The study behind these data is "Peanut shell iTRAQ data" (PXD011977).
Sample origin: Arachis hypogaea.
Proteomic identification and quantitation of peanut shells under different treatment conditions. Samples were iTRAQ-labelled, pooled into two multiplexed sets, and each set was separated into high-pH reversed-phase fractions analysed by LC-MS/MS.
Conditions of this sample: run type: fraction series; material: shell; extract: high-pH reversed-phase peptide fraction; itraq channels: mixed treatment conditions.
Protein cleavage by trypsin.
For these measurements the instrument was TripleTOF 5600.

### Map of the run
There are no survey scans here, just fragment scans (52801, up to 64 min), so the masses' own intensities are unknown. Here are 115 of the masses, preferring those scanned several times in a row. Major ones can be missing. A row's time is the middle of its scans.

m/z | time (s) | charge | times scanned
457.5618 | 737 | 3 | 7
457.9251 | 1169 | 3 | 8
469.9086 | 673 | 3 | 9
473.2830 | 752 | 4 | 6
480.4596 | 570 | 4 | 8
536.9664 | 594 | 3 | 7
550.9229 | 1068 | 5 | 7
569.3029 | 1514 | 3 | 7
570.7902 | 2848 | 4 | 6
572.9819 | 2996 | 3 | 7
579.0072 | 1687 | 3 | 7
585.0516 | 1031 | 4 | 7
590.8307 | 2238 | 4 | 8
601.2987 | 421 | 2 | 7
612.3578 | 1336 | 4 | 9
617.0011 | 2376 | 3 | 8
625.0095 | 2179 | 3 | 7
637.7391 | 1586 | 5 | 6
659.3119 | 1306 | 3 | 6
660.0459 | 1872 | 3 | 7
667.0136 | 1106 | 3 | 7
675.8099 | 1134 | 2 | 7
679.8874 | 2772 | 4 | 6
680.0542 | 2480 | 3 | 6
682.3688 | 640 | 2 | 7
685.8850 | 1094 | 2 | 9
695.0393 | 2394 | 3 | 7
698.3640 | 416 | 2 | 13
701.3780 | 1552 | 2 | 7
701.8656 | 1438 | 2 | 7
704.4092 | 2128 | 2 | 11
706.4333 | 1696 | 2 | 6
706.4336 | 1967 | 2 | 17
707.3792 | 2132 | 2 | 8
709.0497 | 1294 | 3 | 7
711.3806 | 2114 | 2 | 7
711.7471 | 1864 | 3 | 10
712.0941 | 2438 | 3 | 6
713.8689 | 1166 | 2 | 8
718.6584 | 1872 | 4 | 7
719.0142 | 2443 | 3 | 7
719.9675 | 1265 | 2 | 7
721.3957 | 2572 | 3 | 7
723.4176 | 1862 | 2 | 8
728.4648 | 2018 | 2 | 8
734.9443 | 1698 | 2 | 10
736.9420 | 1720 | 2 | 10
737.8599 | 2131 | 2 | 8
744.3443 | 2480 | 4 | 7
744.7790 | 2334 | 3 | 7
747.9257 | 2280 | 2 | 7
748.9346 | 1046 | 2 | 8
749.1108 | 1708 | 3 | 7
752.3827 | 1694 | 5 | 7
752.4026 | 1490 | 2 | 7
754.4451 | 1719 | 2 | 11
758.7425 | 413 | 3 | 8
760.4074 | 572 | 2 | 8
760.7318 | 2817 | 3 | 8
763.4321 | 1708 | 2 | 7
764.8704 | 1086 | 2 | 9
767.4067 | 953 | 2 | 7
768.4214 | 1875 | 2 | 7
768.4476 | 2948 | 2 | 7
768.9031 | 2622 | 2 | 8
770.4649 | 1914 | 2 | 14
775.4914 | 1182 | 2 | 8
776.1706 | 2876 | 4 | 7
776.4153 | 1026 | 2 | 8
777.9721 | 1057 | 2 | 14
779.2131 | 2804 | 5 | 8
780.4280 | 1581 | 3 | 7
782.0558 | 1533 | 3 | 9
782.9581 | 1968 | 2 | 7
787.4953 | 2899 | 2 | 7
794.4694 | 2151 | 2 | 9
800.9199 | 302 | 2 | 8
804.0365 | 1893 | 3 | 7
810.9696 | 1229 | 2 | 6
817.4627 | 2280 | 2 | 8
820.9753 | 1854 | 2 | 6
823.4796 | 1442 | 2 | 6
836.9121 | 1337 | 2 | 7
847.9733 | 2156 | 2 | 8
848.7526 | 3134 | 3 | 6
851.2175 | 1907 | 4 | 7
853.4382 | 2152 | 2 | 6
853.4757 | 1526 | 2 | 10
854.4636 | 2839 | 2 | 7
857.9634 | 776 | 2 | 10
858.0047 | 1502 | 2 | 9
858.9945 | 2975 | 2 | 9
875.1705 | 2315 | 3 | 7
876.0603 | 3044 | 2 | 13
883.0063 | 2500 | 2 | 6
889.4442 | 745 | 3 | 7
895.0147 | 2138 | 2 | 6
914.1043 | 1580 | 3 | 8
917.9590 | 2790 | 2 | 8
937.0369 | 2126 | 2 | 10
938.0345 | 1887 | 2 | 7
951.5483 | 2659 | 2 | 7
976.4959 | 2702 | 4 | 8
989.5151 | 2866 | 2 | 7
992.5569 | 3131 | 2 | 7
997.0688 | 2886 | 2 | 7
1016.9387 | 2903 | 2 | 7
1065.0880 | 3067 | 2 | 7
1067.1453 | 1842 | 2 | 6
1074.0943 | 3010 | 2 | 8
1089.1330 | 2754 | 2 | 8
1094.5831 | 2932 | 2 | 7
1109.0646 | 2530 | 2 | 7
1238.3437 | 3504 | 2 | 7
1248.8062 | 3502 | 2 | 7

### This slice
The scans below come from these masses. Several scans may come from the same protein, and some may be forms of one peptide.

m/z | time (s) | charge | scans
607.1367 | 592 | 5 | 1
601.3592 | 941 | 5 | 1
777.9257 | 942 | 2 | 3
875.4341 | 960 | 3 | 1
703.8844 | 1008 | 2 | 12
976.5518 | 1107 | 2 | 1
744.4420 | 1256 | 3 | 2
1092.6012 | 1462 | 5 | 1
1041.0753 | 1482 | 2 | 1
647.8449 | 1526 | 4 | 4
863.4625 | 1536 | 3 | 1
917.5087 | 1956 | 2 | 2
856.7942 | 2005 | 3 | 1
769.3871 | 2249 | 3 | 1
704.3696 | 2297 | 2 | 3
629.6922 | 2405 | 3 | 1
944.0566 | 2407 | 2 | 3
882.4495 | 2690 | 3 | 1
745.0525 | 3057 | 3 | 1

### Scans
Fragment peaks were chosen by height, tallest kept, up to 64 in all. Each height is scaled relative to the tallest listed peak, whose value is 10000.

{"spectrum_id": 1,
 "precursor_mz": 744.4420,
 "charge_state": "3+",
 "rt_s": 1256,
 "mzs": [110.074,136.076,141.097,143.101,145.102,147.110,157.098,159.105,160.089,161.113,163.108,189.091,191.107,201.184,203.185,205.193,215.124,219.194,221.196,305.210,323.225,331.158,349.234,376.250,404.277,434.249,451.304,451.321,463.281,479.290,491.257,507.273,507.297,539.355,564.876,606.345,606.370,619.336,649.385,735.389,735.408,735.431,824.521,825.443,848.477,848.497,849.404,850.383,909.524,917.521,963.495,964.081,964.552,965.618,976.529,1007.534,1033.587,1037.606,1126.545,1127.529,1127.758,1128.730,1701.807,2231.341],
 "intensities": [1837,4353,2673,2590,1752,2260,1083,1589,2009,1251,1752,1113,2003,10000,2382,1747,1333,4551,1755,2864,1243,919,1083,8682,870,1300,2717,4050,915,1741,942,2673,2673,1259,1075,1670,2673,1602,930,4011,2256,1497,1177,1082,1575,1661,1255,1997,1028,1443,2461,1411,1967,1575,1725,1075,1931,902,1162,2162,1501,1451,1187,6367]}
Potential peptides:
#1 [iTRAQ8plex]-AMVELQGAPFK[iTRAQ8plex]K[iTRAQ8plex] [99%]
Ion assignments:
  376.250 b1
  2231.341 p
  451.321 y1
  507.297 b2
  606.370 b3
  735.408 b4
  1033.587 b7
  479.290 a2
  976.529 b6
  848.477 b5
  1127.758 y4

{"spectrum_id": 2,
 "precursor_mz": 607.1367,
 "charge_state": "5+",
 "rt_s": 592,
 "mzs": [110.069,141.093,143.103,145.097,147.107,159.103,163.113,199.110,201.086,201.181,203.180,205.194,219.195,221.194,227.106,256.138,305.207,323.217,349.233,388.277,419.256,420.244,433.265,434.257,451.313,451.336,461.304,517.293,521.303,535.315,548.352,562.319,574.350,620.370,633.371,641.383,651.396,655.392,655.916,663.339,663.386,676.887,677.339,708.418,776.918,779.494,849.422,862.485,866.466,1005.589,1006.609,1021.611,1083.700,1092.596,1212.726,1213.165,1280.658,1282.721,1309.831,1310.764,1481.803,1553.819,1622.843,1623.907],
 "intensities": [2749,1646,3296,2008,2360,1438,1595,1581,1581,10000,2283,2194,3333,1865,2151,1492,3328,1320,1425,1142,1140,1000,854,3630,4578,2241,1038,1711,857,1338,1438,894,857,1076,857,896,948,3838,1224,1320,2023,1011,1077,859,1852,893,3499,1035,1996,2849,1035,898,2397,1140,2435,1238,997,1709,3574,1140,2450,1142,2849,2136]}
Potential peptides:
#1 [iTRAQ8plex]-ETQADK[iTRAQ8plex]AEAAVPEAEK[iTRAQ8plex]K[iTRAQ8plex] [99%]
Ion assignments:
  451.313 y1
  655.392 y6++
  434.257 b1
  849.422 b5
  1481.803 b8
  1212.726 y5
  1083.700 y4
  1623.907 b10
  776.918 b9++
  517.293 b2-H2O
  1282.721 b16-NH3++
  676.887 b7++

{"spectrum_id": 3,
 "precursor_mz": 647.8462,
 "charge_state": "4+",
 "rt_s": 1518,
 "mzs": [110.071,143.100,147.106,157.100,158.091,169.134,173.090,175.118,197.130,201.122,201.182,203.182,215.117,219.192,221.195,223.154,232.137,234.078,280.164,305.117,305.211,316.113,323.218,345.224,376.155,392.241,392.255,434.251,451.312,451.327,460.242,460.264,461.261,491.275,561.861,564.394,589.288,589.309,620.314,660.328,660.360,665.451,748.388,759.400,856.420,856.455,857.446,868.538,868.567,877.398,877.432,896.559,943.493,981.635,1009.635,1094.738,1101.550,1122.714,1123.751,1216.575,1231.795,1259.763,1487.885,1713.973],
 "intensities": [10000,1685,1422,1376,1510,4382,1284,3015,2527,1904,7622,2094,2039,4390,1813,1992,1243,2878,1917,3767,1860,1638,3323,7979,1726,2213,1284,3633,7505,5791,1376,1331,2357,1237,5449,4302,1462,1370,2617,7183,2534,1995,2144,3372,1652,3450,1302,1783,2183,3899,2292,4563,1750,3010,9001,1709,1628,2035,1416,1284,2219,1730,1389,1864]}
Potential peptides:
#1 [iTRAQ8plex]-EGEQEFSTADPVTEVTIK[iTRAQ8plex] [90%]
Ion assignments:
  451.312 y1
  564.394 y2
  434.251 b1
  856.455 y13++
  620.314 b3
  877.432 b5
  748.388 b4
  665.451 y3
  305.211 tag ion
  491.275 b2

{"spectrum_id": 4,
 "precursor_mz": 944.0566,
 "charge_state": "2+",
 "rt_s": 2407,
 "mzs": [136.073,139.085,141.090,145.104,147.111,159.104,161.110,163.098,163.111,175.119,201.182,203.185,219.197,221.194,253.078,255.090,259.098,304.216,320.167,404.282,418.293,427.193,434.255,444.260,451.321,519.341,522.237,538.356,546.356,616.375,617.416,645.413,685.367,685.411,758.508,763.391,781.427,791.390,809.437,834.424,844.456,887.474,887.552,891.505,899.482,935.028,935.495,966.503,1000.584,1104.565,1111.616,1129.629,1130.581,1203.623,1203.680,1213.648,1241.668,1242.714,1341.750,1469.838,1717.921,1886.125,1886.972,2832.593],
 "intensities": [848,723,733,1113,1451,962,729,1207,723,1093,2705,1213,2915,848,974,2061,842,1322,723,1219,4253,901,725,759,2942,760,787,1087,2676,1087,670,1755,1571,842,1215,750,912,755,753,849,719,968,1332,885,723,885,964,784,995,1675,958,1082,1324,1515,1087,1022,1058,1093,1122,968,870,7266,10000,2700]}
Potential peptides:
#1 [iTRAQ8plex]-IQVLELSDFSK[iTRAQ8plex] [99%]
Ion assignments:
  418.293 b1
  451.321 y1
  546.356 b2
  645.413 b3
  887.552 b5
  758.508 b4
  1341.750 y9
  538.356 y2
  887.474 y5
  1469.838 y10
  1111.616 y7-H2O
  685.411 y3

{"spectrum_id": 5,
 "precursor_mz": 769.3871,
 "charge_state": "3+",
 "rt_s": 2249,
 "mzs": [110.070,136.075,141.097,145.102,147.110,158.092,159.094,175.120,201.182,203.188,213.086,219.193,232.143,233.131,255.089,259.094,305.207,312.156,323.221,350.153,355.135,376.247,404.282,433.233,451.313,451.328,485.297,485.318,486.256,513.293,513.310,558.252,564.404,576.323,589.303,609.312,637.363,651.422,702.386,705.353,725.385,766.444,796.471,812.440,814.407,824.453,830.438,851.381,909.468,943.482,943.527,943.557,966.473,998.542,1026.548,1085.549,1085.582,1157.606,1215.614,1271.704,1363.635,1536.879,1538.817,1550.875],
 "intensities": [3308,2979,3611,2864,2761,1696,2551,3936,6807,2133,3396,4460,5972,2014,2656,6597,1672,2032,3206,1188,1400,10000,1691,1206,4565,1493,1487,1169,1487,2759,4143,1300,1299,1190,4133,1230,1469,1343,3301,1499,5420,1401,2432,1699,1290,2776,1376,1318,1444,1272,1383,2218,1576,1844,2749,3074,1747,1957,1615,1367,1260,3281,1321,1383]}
Potential peptides:
#1 [iTRAQ8plex]-AHPDVFNMM[Oxidation]LQILEDGR [55%]
#2 [iTRAQ8plex]-AHPDVFNM[Oxidation]MLQILEDGR [45%]
The site of the modification is ambiguous.
Ion assignments, assuming the first:
  376.247 b1
  232.143 y2
  725.385 b4
  513.310 b2
  589.303 y5
  175.120 y1
  110.070 immonium H
  702.386 y6
  824.453 b5
  312.156 internal PDV
  1157.606 y10-CH4SO
  1085.582 b7
  812.440 y7-H2O
  158.092 y1-NH3
  943.527 y8
  830.438 y7
  1363.635 b9
  485.318 a2

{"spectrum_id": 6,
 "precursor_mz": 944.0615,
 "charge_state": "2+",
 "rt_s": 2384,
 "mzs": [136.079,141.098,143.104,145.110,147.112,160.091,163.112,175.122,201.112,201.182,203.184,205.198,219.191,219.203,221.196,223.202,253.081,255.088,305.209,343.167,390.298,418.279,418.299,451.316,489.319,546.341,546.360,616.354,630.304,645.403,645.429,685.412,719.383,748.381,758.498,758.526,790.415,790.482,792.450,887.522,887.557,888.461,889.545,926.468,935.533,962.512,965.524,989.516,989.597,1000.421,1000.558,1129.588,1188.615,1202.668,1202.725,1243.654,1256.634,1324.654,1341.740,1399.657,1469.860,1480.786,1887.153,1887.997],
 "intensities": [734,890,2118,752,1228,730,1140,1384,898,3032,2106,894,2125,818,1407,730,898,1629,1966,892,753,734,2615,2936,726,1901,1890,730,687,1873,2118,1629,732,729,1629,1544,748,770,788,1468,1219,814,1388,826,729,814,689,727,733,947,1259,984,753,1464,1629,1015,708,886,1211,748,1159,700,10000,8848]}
The same precursor as scan 4 and at about the same time. Shared peaks include that scan's b1, b2, b4, b5, y1, y3 and y9.
Potential peptides:
#1 [iTRAQ8plex]-IQVLELSDFSK[iTRAQ8plex] [99%]
Ion assignments:
  451.316 y1
  418.299 b1
  645.429 b3
  305.209 tag ion
  546.360 b2
  685.412 y3
  758.498 b4
  1000.558 y6
  887.557 b5
  1341.740 y9
  1129.588 y7
  390.298 a1
  935.533 p-NH3++

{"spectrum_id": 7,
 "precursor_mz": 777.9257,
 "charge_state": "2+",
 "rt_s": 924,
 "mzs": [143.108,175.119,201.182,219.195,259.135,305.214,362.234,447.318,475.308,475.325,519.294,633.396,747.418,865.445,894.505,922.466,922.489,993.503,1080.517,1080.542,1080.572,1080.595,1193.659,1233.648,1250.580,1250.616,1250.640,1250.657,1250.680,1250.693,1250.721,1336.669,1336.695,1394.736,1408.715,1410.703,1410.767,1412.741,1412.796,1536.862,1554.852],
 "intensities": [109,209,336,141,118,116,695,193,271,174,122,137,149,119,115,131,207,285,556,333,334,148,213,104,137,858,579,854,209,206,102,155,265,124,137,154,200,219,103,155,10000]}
Potential peptides:
#1 [iTRAQ8plex]-GISAGGFAASGVTR [90%]
Ion assignments:
  1554.852 p
  362.234 b1
  1080.542 y12
  993.503 y11
  175.119 y1
  447.318 a2
  475.325 b2
  747.418 b6
  633.396 b4
  922.466 y10
  519.294 y5
  865.445 y9
  259.135 y2-NH3
  305.214 tag ion
  894.505 b7

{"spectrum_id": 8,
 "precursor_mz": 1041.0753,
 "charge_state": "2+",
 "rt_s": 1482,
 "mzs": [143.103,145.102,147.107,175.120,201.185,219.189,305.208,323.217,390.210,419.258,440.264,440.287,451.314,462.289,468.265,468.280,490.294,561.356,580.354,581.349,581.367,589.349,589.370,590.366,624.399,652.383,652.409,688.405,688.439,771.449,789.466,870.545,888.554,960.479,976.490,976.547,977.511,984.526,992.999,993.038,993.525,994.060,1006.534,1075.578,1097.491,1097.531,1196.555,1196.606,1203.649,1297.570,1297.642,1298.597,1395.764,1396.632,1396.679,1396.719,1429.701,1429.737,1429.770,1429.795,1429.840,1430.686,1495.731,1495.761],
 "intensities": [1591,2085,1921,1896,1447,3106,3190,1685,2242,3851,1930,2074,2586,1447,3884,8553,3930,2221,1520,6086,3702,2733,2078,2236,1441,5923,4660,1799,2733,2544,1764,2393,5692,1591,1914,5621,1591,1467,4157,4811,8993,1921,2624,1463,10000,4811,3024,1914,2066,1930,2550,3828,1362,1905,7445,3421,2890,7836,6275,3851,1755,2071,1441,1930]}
Potential peptides:
#1 [iTRAQ8plex]-YIAPEQVPVQYGGLSR [90%]
Ion assignments:
  468.280 b1
  1429.737 y13
  652.409 b3
  1429.795 b10
  581.367 b2
  1006.534 b6
  440.287 a1
  1203.649 y11
  175.120 y1
  1075.578 y10
  624.399 a3

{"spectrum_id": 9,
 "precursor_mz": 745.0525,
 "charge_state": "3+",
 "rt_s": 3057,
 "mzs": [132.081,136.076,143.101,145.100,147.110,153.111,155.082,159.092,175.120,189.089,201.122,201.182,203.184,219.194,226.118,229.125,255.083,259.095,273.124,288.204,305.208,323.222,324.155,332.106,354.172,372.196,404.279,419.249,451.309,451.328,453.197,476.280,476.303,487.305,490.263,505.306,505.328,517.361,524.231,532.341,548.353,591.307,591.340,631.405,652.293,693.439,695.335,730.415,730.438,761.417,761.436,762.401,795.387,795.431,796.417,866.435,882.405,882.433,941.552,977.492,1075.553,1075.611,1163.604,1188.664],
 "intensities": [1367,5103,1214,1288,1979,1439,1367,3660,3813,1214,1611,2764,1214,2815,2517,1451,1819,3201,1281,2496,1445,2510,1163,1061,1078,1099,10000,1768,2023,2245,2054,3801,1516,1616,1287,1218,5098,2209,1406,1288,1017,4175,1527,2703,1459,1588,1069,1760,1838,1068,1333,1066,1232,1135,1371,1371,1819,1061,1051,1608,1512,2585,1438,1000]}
Potential peptides:
#1 [iTRAQ8plex]-VINISEDIYSGFN[Deamidated]STLR [99%]
Ion assignments:
  404.279 b1
  136.076 immonium Y
  591.307 y5
  175.120 y1
  476.280 y4
  631.405 b3
  1075.611 b7
  288.204 y2
  517.361 b2
  795.387 y7
  332.106 internal SED
  882.433 y8
  1188.664 b8

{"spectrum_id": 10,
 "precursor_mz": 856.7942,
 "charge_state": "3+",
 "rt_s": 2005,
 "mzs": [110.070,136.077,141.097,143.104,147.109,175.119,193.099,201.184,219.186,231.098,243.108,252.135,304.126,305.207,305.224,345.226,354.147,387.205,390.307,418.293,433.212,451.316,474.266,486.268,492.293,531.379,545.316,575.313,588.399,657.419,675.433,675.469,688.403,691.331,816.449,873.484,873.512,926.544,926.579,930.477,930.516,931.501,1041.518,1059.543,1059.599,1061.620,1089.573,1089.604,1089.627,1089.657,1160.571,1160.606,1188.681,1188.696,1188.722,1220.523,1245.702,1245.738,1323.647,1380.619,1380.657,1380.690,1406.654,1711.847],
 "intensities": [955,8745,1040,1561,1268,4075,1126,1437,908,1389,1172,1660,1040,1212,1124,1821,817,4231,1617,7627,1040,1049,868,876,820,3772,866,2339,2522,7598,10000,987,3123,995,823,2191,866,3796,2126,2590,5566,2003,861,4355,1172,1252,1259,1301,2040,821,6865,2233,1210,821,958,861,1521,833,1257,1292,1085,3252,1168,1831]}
Potential peptides:
#1 [iTRAQ8plex]-LIGSPPGYVGYTEGGQLTEAVR [99%]
Ion assignments:
  675.433 b4
  136.077 immonium Y
  418.293 b1
  657.419 b4-H2O
  930.516 y9
  1059.543 y10
  175.119 y1
  926.544 b7
  531.379 b2
  1380.690 y13
  688.403 y6
  588.399 b3
  575.313 y5
  1160.606 y11
  873.484 y8
  1089.627 b8
  345.226 y3
  252.135 internal PPG
  390.307 a1
  1245.702 b10
  231.098 internal TE
  1323.647 y12
  243.108 internal GGQ
  474.266 y4
  1041.518 y10-H2O
  816.449 y7
  1188.696 b9

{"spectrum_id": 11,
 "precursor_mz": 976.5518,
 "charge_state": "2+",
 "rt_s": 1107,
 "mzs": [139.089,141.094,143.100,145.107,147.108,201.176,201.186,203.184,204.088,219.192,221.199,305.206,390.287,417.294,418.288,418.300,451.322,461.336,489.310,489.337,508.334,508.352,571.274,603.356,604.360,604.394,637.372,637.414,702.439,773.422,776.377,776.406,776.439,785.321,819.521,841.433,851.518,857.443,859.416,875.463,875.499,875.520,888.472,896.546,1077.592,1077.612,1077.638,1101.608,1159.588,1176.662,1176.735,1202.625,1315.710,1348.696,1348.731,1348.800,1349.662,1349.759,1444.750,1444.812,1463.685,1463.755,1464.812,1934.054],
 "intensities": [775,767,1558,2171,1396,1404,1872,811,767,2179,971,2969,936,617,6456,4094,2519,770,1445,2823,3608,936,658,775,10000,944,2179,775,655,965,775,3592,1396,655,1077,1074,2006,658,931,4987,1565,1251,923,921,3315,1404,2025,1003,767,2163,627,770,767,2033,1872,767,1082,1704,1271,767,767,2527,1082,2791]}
Potential peptides:
#1 [iTRAQ8plex]-IAN[Deamidated]GDVPETIEGK[iTRAQ8plex] [99%]
Ion assignments:
  604.360 b3
  875.463 b6
  418.300 b1
  508.334 y2
  776.406 b5
  489.337 b2
  1463.755 y11
  451.322 y1
  637.372 y3
  1176.662 y8
  851.518 y5
  1348.731 y10
  1077.612 y7
  1444.750 b11
  461.336 a2
  1202.625 b9
  1315.710 b10

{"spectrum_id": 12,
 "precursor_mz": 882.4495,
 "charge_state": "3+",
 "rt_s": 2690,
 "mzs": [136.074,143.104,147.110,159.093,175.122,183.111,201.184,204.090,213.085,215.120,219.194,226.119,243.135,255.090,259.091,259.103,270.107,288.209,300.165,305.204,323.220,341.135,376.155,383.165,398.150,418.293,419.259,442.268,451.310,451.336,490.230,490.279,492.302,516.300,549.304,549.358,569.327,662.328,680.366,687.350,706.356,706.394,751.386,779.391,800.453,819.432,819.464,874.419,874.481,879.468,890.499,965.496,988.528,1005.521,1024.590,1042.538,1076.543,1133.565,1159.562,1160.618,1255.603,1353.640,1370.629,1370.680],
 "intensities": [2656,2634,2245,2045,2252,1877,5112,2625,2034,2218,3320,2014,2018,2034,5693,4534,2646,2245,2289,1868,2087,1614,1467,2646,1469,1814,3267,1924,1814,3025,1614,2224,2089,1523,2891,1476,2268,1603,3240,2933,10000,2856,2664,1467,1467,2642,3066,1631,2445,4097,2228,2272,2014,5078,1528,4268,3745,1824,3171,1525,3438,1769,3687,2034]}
Potential peptides:
#1 [iTRAQ8plex]-NASEIADATVNNVYQAMGFLGR [99%]
Ion assignments:
  706.356 b4
  1005.521 b7
  1042.538 y9
  879.468 y8
  1076.543 b8
  1255.603 y11
  419.259 b1
  680.366 y6
  819.464 b5
  549.304 y5
  751.386 y7
  136.074 immonium Y
  175.122 y1
  890.499 b6
  492.302 y4

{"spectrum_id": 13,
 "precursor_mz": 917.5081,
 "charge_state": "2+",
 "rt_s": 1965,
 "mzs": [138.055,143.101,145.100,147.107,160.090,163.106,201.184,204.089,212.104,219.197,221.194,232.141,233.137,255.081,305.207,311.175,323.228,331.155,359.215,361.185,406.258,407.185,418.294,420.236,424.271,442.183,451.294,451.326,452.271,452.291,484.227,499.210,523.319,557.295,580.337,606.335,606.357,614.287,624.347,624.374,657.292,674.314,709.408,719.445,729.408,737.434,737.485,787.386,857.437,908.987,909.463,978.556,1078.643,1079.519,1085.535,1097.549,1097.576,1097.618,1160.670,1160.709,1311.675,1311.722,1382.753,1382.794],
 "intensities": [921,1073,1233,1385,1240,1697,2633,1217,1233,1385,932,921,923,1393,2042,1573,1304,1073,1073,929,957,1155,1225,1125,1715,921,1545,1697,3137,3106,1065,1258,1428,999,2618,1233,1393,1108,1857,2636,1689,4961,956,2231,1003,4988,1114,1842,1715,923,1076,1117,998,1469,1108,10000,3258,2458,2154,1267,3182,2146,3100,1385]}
Potential peptides:
#1 [iTRAQ8plex]-FATIPNVIPSEEGR [99%]
Ion assignments:
  1097.549 y10
  674.314 y6
  1311.675 y12
  1382.753 y13
  624.374 b3
  719.445 b4-H2O
  787.386 y7
  657.292 y6-NH3
  311.175 internal PNV
  523.319 b2
  606.357 b3-H2O
  1160.709 b8
  361.185 y3
  908.987 p-NH3++
  232.141 y2

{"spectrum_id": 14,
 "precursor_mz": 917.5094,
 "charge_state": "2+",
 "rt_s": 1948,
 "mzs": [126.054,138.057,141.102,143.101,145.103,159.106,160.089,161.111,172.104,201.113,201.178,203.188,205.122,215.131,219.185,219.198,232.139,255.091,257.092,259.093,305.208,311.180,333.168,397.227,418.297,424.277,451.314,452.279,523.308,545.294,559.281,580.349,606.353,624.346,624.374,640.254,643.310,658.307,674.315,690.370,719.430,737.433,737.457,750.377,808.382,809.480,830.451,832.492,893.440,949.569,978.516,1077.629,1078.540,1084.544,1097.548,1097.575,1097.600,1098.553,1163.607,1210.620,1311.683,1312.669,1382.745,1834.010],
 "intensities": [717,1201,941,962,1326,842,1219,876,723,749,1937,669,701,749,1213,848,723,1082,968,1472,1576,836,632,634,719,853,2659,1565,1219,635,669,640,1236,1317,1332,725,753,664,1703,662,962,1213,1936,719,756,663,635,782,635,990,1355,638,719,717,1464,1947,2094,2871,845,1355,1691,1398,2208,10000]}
Same precursor as scan 13 and at about the same time. Recurring here: scan 13's b2, b3, y2, y6, y10, y12 and y13.
Potential peptides:
#1 [iTRAQ8plex]-FATIPNVIPSEEGR [90%]
Ion assignments:
  1382.745 y13
  737.457 b4
  674.315 y6
  1311.683 y12
  452.279 b1
  1097.548 y10
  1210.620 y11
  624.374 b3
  606.353 b3-H2O
  523.308 b2
  719.430 b4-H2O
  424.277 a1
  232.139 y2

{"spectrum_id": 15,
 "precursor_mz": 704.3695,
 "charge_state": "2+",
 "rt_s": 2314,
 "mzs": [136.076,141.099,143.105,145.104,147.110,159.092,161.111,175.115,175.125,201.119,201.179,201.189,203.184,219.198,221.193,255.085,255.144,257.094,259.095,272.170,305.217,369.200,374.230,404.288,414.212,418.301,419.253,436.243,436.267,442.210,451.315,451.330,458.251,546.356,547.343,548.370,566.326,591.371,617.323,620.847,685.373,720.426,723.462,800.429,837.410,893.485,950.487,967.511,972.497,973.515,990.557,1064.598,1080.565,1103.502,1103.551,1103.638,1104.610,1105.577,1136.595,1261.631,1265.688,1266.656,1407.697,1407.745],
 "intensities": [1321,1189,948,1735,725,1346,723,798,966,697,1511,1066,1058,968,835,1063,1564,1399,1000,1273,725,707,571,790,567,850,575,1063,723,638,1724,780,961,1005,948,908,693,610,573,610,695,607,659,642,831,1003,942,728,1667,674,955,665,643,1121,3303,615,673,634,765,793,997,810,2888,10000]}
Potential peptides:
#1 [iTRAQ8plex]-MTWNLWPR [90%]
Ion assignments:
  1407.745 p
  972.497 y7
  255.144 y2-NH3
  159.092 immonium W
  272.170 y2
  436.243 b1
  458.251 y3
  950.487 b5
  837.410 b4
  175.115 y1
  1136.595 b6
  685.373 y5

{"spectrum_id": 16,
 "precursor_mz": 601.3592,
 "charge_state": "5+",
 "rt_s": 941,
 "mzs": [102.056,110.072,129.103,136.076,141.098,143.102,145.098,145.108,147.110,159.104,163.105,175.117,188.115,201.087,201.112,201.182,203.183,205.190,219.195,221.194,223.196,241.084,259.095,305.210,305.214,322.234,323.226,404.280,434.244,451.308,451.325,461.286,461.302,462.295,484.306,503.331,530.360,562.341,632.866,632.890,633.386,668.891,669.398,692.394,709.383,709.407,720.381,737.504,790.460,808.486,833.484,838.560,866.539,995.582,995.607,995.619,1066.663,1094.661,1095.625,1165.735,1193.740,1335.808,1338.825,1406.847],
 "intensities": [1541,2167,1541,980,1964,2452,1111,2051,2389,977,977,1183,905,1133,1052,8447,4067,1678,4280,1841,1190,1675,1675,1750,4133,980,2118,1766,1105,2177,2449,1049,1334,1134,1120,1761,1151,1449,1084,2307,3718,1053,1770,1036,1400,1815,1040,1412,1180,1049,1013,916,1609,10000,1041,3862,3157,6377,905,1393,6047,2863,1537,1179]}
Potential peptides:
#1 [iTRAQ8plex]-K[iTRAQ8plex]EEVVAAAEEPK[iTRAQ8plex]VEEK[iTRAQ8plex] isolated at M+1 [99%]
Ion assignments:
  995.582 y13-NH3++
  1094.661 b4
  1193.740 b5
  305.214 tag ion
  1335.808 b7
  451.325 y1
  632.890 b6++
  709.407 y3
  866.539 b2
  102.056 immonium E
  562.341 y2-H2O
  737.504 b1
  1165.735 a5
  790.460 y4-H2O
  1406.847 b8
  808.486 y4
  995.607 b3
  838.560 a2

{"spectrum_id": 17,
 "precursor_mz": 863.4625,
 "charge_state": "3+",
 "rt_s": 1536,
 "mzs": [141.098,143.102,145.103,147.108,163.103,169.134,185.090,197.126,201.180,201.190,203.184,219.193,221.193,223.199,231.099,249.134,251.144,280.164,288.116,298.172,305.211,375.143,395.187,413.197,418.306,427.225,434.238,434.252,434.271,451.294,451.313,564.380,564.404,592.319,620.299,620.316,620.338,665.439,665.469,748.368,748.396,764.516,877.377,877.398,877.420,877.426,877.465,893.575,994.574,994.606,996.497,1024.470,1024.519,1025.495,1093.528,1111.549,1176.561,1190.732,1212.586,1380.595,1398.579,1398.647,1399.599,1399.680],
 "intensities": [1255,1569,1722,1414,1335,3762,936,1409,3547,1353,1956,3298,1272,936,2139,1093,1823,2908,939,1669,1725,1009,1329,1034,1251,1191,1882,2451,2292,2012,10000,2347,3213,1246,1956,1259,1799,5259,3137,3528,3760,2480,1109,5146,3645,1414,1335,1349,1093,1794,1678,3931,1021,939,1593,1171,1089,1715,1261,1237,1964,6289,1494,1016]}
Same neutral mass as scan 3, in a different charge state and at about the same time. The peaks in common include that scan's b1, b3, b5, y1, y2 and y3.
Potential peptides:
#1 [iTRAQ8plex]-EGEQEFSTADPVTEVTIK[iTRAQ8plex] [99%]
Ion assignments:
  451.313 y1
  1398.647 b10
  665.439 y3
  1024.470 b6
  877.420 b5
  748.368 b4
  564.404 y2
  764.516 y4
  434.252 b1
  994.606 y6
  305.211 tag ion
  1190.732 y8
  996.497 a6
  1093.528 b7-H2O
  893.575 y5
  1212.586 b8
  620.316 b3
  592.319 a3
  1380.595 b10-H2O
  288.116 internal TAD

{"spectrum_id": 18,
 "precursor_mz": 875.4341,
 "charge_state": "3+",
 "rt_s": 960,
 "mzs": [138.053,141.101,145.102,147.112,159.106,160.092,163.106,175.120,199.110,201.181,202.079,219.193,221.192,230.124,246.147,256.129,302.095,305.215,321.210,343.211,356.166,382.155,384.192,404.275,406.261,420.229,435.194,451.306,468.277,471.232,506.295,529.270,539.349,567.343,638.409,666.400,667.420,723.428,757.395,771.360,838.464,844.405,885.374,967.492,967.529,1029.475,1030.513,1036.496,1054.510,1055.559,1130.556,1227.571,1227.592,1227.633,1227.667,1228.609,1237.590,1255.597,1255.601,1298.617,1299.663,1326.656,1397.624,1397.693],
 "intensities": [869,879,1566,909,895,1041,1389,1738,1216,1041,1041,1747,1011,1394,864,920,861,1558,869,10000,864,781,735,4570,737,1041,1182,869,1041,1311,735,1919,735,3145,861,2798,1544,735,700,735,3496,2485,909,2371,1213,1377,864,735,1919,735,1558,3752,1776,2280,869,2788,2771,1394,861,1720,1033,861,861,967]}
Potential peptides:
#1 [iTRAQ8plex]-VYVGDESNSAAPTGQSIDADPAR [99%]
Ion assignments:
  343.211 y3
  404.275 b1
  838.464 b5
  567.343 b2
  666.400 b3
  1237.590 b9-H2O
  844.405 y8
  967.492 b6
  529.270 y5
  1227.592 y12
  175.120 y1
  1298.617 y13
  1130.556 y11
  1029.475 y21++
  1397.693 b11
  256.129 internal PTG
  302.095 internal GDE
  638.409 a3
  1255.601 b9
  1326.656 b10
  539.349 a2
  723.428 b4
  757.395 y7

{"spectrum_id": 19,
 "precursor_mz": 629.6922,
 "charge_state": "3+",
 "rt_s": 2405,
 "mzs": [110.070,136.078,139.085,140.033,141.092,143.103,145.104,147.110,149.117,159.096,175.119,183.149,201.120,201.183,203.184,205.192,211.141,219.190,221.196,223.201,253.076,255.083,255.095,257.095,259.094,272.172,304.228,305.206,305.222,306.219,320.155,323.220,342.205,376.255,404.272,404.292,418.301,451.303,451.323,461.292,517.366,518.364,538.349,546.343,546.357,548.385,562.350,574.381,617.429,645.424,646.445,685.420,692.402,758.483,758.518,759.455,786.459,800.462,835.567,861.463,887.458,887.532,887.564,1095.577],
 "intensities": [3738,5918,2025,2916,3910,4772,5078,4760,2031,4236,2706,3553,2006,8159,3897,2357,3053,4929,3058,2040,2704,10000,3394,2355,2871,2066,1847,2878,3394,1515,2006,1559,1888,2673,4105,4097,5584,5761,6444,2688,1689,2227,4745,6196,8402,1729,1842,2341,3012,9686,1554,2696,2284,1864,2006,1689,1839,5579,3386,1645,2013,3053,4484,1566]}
Same neutral mass as scan 4, in a different charge state and at about the same time. Shared peaks include scan 4's b1, b2, b3, b4, b5, y1, y2 and y3.
Potential peptides:
#1 [iTRAQ8plex]-IQVLELSDFSK[iTRAQ8plex] [99%]
Ion assignments:
  645.424 b3
  546.357 b2
  451.323 y1
  418.301 b1
  800.462 y4
  538.349 y2
  887.564 b5
  617.429 a3
  685.420 y3
  518.364 a2
  758.518 b4
  342.205 internal VLE

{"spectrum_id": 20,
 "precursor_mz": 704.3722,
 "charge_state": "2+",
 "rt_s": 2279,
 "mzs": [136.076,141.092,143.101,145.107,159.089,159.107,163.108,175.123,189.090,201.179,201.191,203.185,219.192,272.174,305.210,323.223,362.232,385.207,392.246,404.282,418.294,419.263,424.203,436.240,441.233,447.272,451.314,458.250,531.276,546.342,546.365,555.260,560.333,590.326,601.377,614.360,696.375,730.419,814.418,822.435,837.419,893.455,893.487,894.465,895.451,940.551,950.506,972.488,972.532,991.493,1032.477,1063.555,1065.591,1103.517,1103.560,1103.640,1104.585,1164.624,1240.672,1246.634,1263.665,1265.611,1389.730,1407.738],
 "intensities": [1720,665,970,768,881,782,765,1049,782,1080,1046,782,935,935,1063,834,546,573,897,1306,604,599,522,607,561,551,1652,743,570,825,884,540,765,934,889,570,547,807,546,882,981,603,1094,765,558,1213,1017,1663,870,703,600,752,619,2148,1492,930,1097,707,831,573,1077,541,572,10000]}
Same precursor as scan 15. Recurring here: that scan's b4, b5, y2, y3 and y7.
Potential peptides:
#1 [iTRAQ8plex]-MTWNLWPR [90%]
Ion assignments:
  972.488 y7
  305.210 tag ion
  950.506 b5
  837.419 b4
  272.174 y2
  458.250 y3
  436.240 y6++
  441.233 y3-NH3

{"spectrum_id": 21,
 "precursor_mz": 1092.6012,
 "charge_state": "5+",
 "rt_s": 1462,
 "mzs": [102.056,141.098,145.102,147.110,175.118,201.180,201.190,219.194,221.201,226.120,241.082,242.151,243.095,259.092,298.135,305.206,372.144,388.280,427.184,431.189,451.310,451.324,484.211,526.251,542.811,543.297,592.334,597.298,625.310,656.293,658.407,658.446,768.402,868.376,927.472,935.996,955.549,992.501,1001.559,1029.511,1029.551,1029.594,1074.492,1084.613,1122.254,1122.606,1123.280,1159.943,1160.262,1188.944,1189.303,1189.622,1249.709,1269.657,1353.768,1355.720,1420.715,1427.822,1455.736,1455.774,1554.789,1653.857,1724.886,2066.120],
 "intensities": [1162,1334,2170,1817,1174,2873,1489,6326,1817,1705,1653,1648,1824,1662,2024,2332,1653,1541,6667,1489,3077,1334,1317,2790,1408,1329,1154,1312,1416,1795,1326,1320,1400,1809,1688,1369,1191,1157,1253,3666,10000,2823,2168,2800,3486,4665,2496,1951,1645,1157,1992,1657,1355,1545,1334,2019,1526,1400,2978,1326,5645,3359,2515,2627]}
Potential peptides:
#1 [Acetyl]-AEEPQK[iTRAQ8plex]PAEEVVAAVAQPETEAQPDK[iTRAQ8plex]PVPETDK[iTRAQ8plex]ETQADK[iTRAQ8plex] [90%]
Ion assignments:
  1029.551 b6
  1554.789 b11
  1122.606 y22+++
  1653.857 b12
  1455.736 b10
  526.251 internal PAEEV
  2066.120 y13
  1724.886 b13
  243.095 b2
  372.144 b3
  1427.822 y7
  1249.709 y14++
  451.324 y1
  1001.559 a6
  955.549 internal PQK[iTRAQ8plex]PAE
  102.056 immonium E
  1188.944 y24+++

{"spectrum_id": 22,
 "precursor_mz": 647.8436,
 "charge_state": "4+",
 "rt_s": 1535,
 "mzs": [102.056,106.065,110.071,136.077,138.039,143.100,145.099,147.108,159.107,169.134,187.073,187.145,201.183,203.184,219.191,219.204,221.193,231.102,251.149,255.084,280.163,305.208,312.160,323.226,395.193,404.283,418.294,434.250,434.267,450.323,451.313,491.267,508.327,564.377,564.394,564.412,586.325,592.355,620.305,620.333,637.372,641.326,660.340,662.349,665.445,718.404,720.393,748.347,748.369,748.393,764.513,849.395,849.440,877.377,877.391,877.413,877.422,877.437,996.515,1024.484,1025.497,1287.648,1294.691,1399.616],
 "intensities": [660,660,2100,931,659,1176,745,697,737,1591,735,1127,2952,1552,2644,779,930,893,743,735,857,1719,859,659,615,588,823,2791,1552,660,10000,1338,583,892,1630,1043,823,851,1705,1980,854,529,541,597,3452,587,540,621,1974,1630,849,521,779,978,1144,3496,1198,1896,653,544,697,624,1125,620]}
The same precursor as scan 3 and at about the same time. Shared peaks include scan 3's b1, b2, b3, b5, y1, y2 and y3.
Potential peptides:
#1 [iTRAQ8plex]-EGEQEFSTADPVTEVTIK[iTRAQ8plex] [99%]
Ion assignments:
  451.313 y1
  665.445 y3
  434.250 b1
  748.369 b4
  305.208 tag ion
  620.305 b3
  564.394 y2
  491.267 b2
  877.422 b5
  764.513 y4
  1024.484 b6

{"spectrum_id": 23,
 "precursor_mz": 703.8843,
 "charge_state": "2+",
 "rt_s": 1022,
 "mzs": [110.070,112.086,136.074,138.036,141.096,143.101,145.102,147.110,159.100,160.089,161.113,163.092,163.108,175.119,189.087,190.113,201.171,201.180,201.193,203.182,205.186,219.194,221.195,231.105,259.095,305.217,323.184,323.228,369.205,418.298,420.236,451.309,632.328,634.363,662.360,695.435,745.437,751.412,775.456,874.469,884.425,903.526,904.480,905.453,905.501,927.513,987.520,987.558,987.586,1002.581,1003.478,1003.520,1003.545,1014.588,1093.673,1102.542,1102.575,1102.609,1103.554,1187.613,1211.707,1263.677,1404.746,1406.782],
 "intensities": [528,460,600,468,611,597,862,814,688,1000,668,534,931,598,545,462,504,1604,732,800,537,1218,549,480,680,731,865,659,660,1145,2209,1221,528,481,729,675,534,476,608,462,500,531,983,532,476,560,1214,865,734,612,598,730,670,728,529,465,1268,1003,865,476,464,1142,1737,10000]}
Potential peptides:
#1 [iTRAQ8plex]-DIELQVTER [90%]
Ion assignments:
  1406.782 p
  420.236 b1
  987.558 y8
  662.360 b3
  1002.581 b6
  775.456 b4
  175.119 y1
  903.526 b5
  632.328 y5
  634.363 a3
  874.469 y7

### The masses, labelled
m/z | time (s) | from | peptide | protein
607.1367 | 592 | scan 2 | [iTRAQ8plex]-ETQADK[iTRAQ8plex]AEAAVPEAEK[iTRAQ8plex]K[iTRAQ8plex] | Patellin-3 (A0A445E1H1)
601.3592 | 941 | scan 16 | [iTRAQ8plex]-K[iTRAQ8plex]EEVVAAAEEPK[iTRAQ8plex]VEEK[iTRAQ8plex] isolated at M+1 | Patellin-3 (A0A445E1H1)
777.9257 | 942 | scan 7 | [iTRAQ8plex]-GISAGGFAASGVTR | Protein transport protein SEC23 (A0A444ZRY2)
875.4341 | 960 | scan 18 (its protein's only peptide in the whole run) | [iTRAQ8plex]-VYVGDESNSAAPTGQSIDADPAR | Lunapark zinc ribbon domain-containing protein (A0A444YUP8) (rests on one peptide)
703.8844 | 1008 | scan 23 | [iTRAQ8plex]-DIELQVTER | Clp R domain-containing protein (A0A445C1V2)
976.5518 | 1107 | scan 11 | [iTRAQ8plex]-IAN[Deamidated]GDVPETIEGK[iTRAQ8plex] | Clp R domain-containing protein (A0A445C1V2)
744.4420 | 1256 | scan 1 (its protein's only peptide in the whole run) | [iTRAQ8plex]-AMVELQGAPFK[iTRAQ8plex]K[iTRAQ8plex] | PFP-BETA (rests on one peptide)
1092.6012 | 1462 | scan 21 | [Acetyl]-AEEPQK[iTRAQ8plex]PAEEVVAAVAQPETEAQPDK[iTRAQ8plex]PVPETDK[iTRAQ8plex]ETQADK[iTRAQ8plex] | Patellin-3 (A0A445E1H1)
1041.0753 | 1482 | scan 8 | [iTRAQ8plex]-YIAPEQVPVQYGGLSR | Patellin-3 (A0A445E1H1)
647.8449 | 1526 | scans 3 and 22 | [iTRAQ8plex]-EGEQEFSTADPVTEVTIK[iTRAQ8plex] | Patellin-3 (A0A445E1H1)
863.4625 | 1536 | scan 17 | [iTRAQ8plex]-EGEQEFSTADPVTEVTIK[iTRAQ8plex] | Patellin-3 (A0A445E1H1)
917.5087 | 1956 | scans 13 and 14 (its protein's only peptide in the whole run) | [iTRAQ8plex]-FATIPNVIPSEEGR | UDP-glycosyltransferase (A0A445C723) (rests on one peptide)
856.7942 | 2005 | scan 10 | [iTRAQ8plex]-LIGSPPGYVGYTEGGQLTEAVR | Clp R domain-containing protein (A0A445C1V2)
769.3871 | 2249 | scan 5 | [iTRAQ8plex]-AHPDVFNMM[Oxidation]LQILEDGR (site uncertain) | Clp R domain-containing protein (A0A445C1V2)
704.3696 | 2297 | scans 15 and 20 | [iTRAQ8plex]-MTWNLWPR | Protein transport protein SEC23 (A0A444ZRY2)
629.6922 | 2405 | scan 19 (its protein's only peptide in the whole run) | [iTRAQ8plex]-IQVLELSDFSK[iTRAQ8plex] | Uncharacterized protein (A0A444ZMH6) (rests on one peptide)
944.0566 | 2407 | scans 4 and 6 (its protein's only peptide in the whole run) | [iTRAQ8plex]-IQVLELSDFSK[iTRAQ8plex] | Uncharacterized protein (A0A444ZMH6) (rests on one peptide)
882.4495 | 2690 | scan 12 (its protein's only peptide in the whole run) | [iTRAQ8plex]-NASEIADATVNNVYQAMGFLGR | tryptophan--tRNA ligase (A0A445BU39) (rests on one peptide)
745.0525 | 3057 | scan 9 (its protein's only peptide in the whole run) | [iTRAQ8plex]-VINISEDIYSGFN[Deamidated]STLR | 1,3-beta-glucan synthase (A0A445DWY8) (rests on one peptide)

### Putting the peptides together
- Scans 2, 3, 8, 16, 17, 21 and 22: 5 peptides of Patellin-3 (Ahy_A03g015856, A0A445E1H1). These scans cover residues 2-51, 200-215 and 492-525 of its 622 residues.
- Scans 5, 10, 11 and 23: 4 peptides of Clp R domain-containing protein (Ahy_A08g041178, A0A445C1V2). These scans cover residues 352-364, 719-740, 755-771 and 874-882 of its 958 residues.
- Scans 7, 15 and 20: 2 peptides of Protein transport protein SEC23 (Ahy_B03g061792, A0A444ZRY2). These scans cover residues 17-24 and 230-243 of its 779 residues.